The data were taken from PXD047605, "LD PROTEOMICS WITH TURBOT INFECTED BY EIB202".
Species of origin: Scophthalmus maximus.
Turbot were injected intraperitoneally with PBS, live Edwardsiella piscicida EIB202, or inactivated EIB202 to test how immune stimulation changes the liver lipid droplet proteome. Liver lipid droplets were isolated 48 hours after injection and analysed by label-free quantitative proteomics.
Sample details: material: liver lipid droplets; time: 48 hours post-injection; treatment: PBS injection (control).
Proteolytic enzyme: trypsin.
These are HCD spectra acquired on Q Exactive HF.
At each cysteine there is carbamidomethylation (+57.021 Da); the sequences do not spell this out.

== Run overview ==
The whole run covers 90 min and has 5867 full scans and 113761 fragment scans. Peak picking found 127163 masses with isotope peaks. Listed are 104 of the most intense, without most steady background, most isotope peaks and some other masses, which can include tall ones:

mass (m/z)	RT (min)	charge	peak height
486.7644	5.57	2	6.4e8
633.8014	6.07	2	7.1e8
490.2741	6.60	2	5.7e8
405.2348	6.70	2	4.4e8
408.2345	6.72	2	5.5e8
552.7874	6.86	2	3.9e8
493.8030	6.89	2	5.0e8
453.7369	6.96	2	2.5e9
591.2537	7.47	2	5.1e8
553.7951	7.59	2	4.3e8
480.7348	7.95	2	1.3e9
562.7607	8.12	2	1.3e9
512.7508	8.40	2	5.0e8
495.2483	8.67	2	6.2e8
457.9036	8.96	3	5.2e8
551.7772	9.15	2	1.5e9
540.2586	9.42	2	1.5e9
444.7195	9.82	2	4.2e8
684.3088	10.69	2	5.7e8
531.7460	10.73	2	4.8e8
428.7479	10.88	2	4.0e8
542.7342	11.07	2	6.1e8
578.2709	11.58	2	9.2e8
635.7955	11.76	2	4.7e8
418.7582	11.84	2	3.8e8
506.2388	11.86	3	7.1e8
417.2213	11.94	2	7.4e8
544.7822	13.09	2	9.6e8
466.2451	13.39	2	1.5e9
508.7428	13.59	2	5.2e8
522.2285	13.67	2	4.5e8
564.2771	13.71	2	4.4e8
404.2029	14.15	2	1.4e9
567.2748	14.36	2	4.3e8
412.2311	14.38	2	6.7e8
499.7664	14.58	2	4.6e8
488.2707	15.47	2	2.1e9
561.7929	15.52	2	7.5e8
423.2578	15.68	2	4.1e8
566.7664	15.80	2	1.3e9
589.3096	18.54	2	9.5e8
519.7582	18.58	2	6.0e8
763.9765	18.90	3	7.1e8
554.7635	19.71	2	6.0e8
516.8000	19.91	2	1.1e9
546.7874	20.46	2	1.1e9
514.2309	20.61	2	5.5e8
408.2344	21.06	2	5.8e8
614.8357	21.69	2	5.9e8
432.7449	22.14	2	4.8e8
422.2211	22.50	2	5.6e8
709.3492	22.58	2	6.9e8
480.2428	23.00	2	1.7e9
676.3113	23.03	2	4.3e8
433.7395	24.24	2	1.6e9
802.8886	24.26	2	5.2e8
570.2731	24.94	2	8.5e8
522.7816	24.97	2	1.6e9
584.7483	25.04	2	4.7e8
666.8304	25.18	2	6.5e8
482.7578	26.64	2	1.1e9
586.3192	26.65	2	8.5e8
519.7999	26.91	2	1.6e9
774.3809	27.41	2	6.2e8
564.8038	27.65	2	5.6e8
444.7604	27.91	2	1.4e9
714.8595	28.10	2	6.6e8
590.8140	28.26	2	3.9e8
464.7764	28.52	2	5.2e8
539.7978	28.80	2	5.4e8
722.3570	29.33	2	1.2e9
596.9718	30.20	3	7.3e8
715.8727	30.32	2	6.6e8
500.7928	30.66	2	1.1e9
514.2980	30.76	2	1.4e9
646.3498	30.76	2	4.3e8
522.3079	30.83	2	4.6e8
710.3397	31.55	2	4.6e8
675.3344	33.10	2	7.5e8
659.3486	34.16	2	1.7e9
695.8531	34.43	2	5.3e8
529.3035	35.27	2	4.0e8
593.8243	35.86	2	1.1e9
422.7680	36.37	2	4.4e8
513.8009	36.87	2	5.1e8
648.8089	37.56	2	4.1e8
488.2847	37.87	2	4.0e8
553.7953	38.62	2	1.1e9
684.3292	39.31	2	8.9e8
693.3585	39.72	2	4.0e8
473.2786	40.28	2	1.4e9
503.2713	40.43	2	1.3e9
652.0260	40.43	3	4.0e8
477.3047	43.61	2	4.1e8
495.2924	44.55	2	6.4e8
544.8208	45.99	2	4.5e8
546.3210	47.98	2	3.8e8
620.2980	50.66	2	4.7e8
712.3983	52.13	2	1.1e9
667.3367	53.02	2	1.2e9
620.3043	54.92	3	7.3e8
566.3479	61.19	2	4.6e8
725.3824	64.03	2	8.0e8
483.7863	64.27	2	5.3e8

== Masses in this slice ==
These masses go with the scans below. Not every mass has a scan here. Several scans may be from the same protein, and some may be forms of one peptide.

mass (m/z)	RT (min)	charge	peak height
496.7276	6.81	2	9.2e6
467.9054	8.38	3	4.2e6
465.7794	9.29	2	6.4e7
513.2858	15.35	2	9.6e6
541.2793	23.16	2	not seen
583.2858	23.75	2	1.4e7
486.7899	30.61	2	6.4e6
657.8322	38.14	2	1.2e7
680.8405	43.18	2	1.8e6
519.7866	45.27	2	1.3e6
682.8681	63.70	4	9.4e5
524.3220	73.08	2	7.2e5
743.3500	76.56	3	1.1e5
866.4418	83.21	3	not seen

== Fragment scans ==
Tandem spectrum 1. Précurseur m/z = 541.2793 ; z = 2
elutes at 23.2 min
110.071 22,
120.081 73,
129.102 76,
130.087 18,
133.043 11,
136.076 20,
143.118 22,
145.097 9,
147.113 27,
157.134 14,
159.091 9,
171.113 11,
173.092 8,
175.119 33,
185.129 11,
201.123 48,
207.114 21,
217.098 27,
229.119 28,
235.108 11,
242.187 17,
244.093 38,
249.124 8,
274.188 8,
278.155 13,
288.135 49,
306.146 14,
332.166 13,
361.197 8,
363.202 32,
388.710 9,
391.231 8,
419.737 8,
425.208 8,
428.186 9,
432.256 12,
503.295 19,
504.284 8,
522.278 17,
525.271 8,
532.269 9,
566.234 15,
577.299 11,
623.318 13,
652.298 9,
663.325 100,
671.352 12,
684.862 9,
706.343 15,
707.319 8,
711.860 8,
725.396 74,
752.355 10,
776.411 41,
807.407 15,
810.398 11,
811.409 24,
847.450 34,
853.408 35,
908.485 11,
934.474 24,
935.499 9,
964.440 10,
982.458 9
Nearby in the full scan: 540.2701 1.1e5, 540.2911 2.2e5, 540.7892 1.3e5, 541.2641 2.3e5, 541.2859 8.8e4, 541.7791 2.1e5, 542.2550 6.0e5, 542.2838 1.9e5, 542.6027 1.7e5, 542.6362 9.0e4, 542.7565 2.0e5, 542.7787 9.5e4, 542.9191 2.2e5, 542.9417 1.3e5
Putative peptide: FSAICASAVR, very high, 99%
Protein: ATP synthase subunit epsilon mitochondrial (atp5f1e, A0A8D3AWA4)
Ions assigned:
immonium F	120.08
immonium C(cam)	133.04
y1	175.12
a2	207.11
b2-H2O	217.10
b2	235.11
y2	274.19
b3-H2O	288.14
b3	306.15
y6 2+	332.17
y7 2+	388.71
y4	432.26
y5	503.30
precursor-H2O 2+	532.27
y6	663.33
y7	776.41
y8	847.45
y9	934.47

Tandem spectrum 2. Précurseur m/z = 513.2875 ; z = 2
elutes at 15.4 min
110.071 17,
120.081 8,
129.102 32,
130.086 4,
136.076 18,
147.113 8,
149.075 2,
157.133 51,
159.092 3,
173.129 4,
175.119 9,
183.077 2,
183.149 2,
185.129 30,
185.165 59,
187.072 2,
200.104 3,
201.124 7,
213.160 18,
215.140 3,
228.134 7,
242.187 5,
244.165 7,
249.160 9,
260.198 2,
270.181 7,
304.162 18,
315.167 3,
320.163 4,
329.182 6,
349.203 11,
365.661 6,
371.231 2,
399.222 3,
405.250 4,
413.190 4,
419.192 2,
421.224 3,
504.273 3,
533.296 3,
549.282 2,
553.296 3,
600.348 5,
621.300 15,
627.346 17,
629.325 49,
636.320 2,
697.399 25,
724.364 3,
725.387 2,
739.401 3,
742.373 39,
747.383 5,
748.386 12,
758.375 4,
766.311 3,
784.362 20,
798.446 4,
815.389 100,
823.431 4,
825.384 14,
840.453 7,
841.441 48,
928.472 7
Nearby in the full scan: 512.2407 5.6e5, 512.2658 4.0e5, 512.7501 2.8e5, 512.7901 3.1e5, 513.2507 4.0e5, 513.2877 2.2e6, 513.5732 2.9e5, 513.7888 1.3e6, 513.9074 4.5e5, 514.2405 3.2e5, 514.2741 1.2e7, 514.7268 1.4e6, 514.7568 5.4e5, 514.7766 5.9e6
Putative peptide: GAVTPGLTPGR, moderate, 65%; or something unlisted, very low, 35%
Protein: Cell division cycle 5-like protein (F2P81_020519, A0A6A4S6F7), if the peptide is right
Ions assigned:
y1	175.12
b3	228.13
b4	329.18
y7 2+	349.20
y6	600.35
y8	798.45

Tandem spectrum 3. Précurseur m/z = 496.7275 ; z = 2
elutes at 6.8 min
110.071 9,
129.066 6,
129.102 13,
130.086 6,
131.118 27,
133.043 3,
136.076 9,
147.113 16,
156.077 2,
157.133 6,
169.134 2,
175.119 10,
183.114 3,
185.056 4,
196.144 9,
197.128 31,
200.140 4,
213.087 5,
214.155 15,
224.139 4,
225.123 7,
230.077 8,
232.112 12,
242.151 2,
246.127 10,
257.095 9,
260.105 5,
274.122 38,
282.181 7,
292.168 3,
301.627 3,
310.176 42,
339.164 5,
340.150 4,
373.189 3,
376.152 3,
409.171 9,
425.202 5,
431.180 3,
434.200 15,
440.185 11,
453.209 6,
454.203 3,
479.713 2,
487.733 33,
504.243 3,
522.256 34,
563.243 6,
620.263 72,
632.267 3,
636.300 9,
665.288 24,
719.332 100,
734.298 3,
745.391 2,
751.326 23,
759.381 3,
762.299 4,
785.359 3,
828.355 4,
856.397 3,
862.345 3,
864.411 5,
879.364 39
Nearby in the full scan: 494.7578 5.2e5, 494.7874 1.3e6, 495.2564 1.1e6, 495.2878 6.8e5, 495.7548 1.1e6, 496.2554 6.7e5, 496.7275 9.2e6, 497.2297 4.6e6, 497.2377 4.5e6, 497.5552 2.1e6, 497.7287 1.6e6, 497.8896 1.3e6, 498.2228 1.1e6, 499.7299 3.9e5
Putative peptide: none found
Seems to contain ions of: QIDNPDYK [z=2] - y1 147.11, b2 242.15, y2 310.18, y3 425.20, y4 522.26, y5 636.30, y6 751.33, y7 864.41

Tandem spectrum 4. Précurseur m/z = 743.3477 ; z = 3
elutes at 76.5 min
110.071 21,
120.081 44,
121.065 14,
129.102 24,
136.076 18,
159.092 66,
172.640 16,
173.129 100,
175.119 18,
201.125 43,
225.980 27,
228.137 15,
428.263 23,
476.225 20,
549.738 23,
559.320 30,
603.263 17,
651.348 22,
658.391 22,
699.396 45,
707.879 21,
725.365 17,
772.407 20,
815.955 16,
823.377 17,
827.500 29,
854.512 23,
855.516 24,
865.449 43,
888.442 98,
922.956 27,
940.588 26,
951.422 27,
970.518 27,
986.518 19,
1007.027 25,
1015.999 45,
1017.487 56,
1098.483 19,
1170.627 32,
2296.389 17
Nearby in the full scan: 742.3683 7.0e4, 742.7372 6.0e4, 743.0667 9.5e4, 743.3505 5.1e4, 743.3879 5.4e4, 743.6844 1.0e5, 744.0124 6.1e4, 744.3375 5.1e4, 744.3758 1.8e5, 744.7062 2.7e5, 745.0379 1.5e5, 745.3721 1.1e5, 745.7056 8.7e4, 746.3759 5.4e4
Putative peptide: unidentified

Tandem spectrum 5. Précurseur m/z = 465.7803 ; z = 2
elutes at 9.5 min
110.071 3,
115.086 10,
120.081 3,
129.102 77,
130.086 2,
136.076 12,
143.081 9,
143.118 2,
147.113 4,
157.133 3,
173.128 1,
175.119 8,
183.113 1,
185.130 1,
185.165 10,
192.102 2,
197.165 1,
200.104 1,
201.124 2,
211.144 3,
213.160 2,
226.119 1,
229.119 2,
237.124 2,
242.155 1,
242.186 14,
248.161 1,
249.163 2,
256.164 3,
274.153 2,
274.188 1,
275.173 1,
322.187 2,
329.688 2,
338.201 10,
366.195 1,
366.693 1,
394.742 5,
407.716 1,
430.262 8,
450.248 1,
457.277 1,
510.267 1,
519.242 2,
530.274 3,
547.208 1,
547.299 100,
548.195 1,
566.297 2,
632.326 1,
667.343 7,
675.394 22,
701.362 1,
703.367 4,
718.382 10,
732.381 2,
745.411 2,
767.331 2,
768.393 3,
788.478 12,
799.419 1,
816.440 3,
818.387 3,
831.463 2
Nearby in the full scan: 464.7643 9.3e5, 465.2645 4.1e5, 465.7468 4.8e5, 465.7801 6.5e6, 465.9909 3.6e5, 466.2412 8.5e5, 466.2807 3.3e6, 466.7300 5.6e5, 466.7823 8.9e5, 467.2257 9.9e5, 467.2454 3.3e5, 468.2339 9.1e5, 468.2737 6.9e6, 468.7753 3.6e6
Putative peptide: AALKPQFR, very high, 99%
Protein: ATP synthase subunit epsilon mitochondrial (atp5f1e, A0A8D3AWA4)
Ions assigned:
a2	115.09
immonium F	120.08
b2	143.08
int(AL-CO)	157.13
y1	175.12
int(AL)	185.13
int(PQ)	226.12
int(LK)	242.19
b3	256.16
y4 2+	274.15
y2	322.19
y5-NH3 2+	329.69
y5 2+	338.20
y6 2+	394.74
y7 2+	430.26
y3	450.25
y4-NH3	530.27
y4	547.30
y5	675.39
y6	788.48

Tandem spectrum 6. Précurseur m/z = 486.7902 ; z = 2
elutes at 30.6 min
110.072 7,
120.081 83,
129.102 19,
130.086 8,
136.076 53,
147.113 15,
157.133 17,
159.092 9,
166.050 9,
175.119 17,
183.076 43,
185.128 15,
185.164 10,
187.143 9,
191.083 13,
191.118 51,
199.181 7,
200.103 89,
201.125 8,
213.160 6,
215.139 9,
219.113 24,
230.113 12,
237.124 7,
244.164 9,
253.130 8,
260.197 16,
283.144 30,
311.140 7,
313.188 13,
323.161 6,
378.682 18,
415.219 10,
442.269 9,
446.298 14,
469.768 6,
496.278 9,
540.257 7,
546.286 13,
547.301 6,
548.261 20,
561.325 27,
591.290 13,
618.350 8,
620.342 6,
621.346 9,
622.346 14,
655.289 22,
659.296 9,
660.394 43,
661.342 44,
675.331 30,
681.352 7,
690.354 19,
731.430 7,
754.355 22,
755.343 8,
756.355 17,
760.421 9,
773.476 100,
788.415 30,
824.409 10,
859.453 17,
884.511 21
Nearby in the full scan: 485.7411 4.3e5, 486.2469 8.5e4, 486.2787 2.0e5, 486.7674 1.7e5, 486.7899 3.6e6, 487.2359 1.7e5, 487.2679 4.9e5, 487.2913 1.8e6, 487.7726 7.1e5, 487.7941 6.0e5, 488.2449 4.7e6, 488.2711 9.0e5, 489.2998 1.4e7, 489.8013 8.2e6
Putative peptide: AQLLLESAK, moderate, 65%; or something unlisted, very low, 35%
Protein: Heparan-sulfate 6-O-sulfotransferase (hs6st1a, A0A6A4TLN0), if the peptide is right
Ions assigned:
y1-H2O	129.10
y1-NH3	130.09
y1	147.11
b2-NH3	183.08
b2	200.10
y2-NH3	201.13
b3	313.19
y8-H2O 2+	442.27
y6	660.39
y7	773.48
y8-NH3	884.51

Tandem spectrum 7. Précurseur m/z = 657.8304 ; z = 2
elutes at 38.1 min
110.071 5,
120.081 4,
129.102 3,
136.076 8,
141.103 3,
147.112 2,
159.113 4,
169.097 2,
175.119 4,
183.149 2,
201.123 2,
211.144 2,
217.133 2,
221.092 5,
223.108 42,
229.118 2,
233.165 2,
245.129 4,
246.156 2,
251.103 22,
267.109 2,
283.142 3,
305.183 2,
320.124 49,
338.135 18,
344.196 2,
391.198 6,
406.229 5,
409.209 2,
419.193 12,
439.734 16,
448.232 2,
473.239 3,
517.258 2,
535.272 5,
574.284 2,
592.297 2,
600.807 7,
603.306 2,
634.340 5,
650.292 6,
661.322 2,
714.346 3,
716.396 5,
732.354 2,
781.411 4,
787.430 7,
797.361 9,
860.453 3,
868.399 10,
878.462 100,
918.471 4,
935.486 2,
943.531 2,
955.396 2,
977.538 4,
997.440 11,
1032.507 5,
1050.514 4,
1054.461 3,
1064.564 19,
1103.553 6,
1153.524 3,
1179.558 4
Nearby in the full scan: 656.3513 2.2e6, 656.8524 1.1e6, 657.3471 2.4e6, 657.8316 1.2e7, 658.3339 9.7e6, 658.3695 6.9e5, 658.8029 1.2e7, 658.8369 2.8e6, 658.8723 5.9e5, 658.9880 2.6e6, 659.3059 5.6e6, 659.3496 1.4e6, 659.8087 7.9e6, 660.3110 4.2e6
Putative peptide: SYSVPFVETSAK, very high, 99%
Protein: GTPase KRas (zgc:55558, A0A8D3ADW1)
Ions assigned:
immonium F	120.08
y1-H2O	129.10
immonium Y	136.08
y1	147.11
y2-NH3	201.12
int(PF-CO)	217.13
a2	223.11
int(VE)	229.12
int(PF)	245.13
b2	251.10
y3	305.18
b3-H2O	320.12
b3	338.14
int(VPF)	344.20
y4	406.23
b4-H2O	419.19
y8 2+	439.73
int(PFVE)	473.24
y5-H2O	517.26
y5	535.27
int(PFVET)	574.28
y6	634.34
int(PFVETS)	661.32
y7	781.41
y8-H2O	860.45
y8	878.46
y9	977.54
y10	1064.56
Looks chimeric with: LPANMALEVEAR [z=2] - y1 175.12, b2 211.14, y2 246.16, y5 603.31, y6 716.40, y7 787.43, y8 918.47, y10 1103.55

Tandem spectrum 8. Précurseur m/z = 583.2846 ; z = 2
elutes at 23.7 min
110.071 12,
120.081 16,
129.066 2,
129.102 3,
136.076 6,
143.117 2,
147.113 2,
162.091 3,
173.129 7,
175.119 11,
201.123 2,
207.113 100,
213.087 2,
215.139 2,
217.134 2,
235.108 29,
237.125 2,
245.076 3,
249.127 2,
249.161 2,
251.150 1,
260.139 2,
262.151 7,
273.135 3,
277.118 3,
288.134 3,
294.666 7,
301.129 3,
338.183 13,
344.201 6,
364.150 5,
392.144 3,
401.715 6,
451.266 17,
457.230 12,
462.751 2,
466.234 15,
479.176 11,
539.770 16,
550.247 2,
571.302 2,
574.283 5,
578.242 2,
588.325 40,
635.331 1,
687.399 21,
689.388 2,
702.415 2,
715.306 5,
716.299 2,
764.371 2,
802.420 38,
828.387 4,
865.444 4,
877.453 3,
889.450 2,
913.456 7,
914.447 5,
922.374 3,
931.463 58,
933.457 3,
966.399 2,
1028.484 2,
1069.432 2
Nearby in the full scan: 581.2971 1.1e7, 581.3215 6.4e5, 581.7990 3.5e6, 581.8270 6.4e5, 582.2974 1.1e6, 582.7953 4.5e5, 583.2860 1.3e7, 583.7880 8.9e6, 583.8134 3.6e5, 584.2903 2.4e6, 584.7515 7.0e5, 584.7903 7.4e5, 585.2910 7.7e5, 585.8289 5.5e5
Putative peptide: SFEDVHLYR, very high, 99%
Protein: GTPase KRas (zgc:55558, A0A8D3ADW1)
Ions assigned:
immonium H	110.07
immonium F	120.08
immonium Y	136.08
y1	175.12
a2	207.11
b2	235.11
int(ED)	245.08
int(HL)	251.15
int(FE)	277.12
y4 2+	294.67
y2	338.18
y5 2+	344.20
b3	364.15
int(FED)	392.14
y6 2+	401.72
y3	451.27
y7-H2O 2+	457.23
y7 2+	466.23
b4	479.18
y8 2+	539.77
a5	550.25
y4-NH3	571.30
precursor-H2O 2+	574.28
b5	578.24
y4	588.33
y5	687.40
b6	715.31
y6	802.42
b7	828.39
y7-H2O	913.46
y7	931.46

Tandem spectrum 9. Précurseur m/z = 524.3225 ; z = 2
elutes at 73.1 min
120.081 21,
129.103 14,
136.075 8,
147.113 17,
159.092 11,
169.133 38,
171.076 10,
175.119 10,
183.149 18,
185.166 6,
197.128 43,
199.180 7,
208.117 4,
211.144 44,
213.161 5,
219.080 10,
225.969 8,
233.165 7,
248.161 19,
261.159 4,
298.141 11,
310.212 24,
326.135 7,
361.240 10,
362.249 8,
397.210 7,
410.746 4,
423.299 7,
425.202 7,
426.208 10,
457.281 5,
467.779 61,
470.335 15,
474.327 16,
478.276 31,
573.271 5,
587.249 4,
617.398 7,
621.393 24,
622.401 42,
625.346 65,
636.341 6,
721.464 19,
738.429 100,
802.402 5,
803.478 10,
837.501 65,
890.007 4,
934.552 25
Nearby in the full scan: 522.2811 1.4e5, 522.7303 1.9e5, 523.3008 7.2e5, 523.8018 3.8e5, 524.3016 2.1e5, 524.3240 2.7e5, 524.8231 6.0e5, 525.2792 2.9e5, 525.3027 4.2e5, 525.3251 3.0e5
Putative peptide: LPVLFGFVR, very high, 99%
Protein: UBX domain-containing protein 6 (ubxn6, A0A8D3B8B8)
Ions assigned:
immonium F	120.08
int(PV-CO)	169.13
y1	175.12
a2	183.15
int(VL-CO)	185.17
int(PV)	197.13
b2	211.14
int(VL)	213.16
int(LF-CO)	233.17
int(LF)	261.16
b3	310.21
b4	423.30
int(PVLF)	457.28
y8 2+	467.78
y4	478.28
y5	625.35
y6	738.43
y7	837.50
y8	934.55

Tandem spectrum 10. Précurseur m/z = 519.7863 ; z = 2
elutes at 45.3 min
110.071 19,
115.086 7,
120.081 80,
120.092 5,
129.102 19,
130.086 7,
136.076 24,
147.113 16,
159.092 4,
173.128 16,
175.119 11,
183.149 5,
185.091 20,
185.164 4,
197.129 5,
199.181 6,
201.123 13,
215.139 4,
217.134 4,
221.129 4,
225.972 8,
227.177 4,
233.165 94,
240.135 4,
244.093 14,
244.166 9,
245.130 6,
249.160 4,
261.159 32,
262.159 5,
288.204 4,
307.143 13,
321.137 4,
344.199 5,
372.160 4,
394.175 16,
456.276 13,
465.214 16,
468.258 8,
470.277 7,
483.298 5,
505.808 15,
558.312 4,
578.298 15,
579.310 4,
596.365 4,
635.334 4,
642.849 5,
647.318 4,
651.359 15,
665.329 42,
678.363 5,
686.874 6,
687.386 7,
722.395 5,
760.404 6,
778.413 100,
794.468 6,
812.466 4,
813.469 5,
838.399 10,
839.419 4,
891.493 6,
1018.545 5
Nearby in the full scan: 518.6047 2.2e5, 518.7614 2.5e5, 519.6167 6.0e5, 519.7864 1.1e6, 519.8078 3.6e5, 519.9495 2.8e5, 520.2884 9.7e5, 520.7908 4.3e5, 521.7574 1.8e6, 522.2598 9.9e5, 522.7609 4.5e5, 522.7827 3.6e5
Putative peptide: FILSLASCK, very high, 99%
Protein: RNA cytidine acetyltransferase (nat10, A0A8D3D3V5)
Ions assigned:
immonium F	120.08
y1-H2O	129.10
y1-NH3	130.09
y1	147.11
int(LS-CO)	173.13
int(IL-CO)	199.18
int(LS)	201.12
int(IL)	227.18
a2	233.17
b2	261.16
y2	307.14
y3	394.18
y4	465.21
y5	578.30
y6-H2O	647.32
y6	665.33
y7-H2O	760.40
y7	778.41
y8	891.49

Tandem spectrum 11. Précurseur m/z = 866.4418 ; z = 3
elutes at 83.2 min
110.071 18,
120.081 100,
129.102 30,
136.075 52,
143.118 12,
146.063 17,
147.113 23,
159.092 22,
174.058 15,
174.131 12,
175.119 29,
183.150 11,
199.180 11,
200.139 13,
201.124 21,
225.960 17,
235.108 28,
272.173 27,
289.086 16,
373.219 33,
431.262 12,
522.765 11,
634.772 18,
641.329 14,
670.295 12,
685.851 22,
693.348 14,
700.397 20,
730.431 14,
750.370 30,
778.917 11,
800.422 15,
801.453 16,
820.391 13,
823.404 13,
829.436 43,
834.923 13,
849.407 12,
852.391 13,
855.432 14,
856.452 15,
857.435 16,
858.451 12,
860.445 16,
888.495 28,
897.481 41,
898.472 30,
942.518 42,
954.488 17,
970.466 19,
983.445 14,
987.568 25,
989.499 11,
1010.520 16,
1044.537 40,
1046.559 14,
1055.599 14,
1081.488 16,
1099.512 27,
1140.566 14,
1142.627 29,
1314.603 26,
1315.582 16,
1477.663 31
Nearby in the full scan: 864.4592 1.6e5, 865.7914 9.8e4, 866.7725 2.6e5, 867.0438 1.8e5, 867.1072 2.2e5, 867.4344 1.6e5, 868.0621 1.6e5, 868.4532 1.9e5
Putative peptide: SNHNEITSVSSEAVSLLEEVVTPR, high, 90%
Protein: RNA cytidine acetyltransferase (nat10, A0A8D3D3V5)
Ions assigned:
immonium H	110.07
y1	175.12
y2	272.17
y3	373.22
b12-NH3 2+	634.77
b13-NH3 2+	670.30
y6	700.40
y7	829.44
precursor-H2O 3+	860.45
y8	942.52
y9	1055.60
y10	1142.63

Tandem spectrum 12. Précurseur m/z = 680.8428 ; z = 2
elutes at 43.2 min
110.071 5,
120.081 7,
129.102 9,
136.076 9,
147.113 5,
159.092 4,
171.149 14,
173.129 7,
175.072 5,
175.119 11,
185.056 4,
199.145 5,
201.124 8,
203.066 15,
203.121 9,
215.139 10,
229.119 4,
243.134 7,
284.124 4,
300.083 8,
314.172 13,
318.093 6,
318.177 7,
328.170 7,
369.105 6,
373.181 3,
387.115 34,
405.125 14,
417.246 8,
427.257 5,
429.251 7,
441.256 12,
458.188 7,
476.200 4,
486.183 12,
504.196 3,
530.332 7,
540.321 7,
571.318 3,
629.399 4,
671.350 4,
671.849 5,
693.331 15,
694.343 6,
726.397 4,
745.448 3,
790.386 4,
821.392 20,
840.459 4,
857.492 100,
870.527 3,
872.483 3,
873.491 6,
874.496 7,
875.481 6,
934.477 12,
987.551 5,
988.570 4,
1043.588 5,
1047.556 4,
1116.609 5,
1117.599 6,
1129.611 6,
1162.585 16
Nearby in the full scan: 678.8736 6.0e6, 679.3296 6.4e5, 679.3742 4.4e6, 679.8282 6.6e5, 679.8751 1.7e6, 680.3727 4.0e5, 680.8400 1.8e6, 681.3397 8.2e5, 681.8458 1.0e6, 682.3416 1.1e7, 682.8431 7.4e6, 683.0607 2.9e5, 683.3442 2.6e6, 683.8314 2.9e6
Putative peptide: DSDSVPMVLVGNK, very high, 99%
Protein: GTPase KRas (zgc:55558, A0A8D3ADW1)
Ions assigned:
y1-H2O	129.10
y1	147.11
a2	175.07
b2-H2O	185.06
b2	203.07
b3-H2O	300.08
b3	318.09
y3	318.18
int(VPM)	328.17
b4-H2O	387.12
b4	405.13
y4	417.25
y8 2+	429.25
int(PMVL)	441.26
a5	476.20
b5-H2O	486.18
b5	504.20
y5	530.33
int(PMVLV)	540.32
y6	629.40
y8-NH3	840.46
y8	857.49
y10	1043.59

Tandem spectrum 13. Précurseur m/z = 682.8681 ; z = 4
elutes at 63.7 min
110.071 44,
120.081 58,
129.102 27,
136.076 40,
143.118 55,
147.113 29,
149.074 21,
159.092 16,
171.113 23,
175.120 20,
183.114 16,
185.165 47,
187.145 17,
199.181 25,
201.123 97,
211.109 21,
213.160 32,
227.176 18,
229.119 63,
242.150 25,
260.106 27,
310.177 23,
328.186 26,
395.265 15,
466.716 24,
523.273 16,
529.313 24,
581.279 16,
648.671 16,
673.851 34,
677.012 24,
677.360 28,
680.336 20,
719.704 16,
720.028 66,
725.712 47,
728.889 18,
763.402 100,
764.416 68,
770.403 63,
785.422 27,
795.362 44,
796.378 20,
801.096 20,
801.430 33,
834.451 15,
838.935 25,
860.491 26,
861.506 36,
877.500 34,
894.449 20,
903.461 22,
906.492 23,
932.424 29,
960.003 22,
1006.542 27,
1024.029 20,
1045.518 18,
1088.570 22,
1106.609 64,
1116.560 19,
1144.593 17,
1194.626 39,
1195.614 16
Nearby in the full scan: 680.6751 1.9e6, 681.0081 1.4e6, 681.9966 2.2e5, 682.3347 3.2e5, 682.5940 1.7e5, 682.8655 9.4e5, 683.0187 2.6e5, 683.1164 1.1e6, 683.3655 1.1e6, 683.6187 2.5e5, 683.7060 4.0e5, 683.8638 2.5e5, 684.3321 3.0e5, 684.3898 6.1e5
Putative peptide: EVVILQELQHPNIVALHDVYENR, very high, 99%
Protein: non-specific serine/threonine protein kinase (F2P81_006980, A0A6A4TFX4)
Ions assigned:
immonium H	110.07
immonium Y	136.08
int(VA-CO)	143.12
int(VA)	171.11
y1	175.12
int(VI-CO)	185.17
int(IL-CO)	199.18
a2	201.12
b2-H2O	211.11
int(VI)	213.16
int(IL)	227.18
b2	229.12
int(LQ)	242.15
b3-H2O	310.18
b3	328.19
y7 2+	466.72
y4	581.28
y5	680.34
y18 3+	725.71
y19 3+	763.40
y13 2+	770.40
y6	795.36
y20 3+	801.10
y20 3+ iso1	801.43
y14 2+	838.94
y15-NH3 2+	894.45
y7	932.42
y17 2+	1024.03
y8	1045.52
y9	1116.56
y19 2+	1144.59

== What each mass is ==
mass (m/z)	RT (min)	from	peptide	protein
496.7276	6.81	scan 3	no label	-
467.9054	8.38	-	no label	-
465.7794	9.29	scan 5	AALKPQFR	atp5f1e
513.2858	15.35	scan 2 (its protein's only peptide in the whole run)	GAVTPGLTPGR (uncertain)	Cell division cycle 5-like protein (A0A6A4S6F7), if the peptide is right (rests on one peptide)
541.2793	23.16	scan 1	FSAICASAVR	atp5f1e
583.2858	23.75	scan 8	SFEDVHLYR	GTPase KRas (A0A8D3ADW1)
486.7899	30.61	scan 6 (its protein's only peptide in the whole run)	AQLLLESAK (uncertain)	hs6st1a, if the peptide is right (rests on one peptide)
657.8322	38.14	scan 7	SYSVPFVETSAK	GTPase KRas (A0A8D3ADW1)
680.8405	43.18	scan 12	DSDSVPMVLVGNK	GTPase KRas (A0A8D3ADW1)
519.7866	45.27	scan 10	FILSLASCK	nat10
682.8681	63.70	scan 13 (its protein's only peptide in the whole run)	EVVILQELQHPNIVALHDVYENR	non-specific serine/threonine protein kinase (A0A6A4TFX4) (rests on one peptide)
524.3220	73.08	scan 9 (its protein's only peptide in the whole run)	LPVLFGFVR	ubxn6 (rests on one peptide)
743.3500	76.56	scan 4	no label	-
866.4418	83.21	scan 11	SNHNEITSVSSEAVSLLEEVVTPR	nat10

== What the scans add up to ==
- Scans 1 and 5: 2 peptides of ATP synthase subunit epsilon mitochondrial (atp5f1e, A0A8D3AWA4). These scans cover residues 15-32 of its 52 residues.
- Scans 7, 8 and 12: 3 peptides of GTPase KRas (zgc:55558, A0A8D3ADW1). These scans cover residues 89-97, 105-117 and 136-147 of its 189 residues.
- Scans 10 and 11: 2 peptides of RNA cytidine acetyltransferase (nat10, A0A8D3D3V5). These scans cover residues 189-197 and 667-690 of its 1087 residues.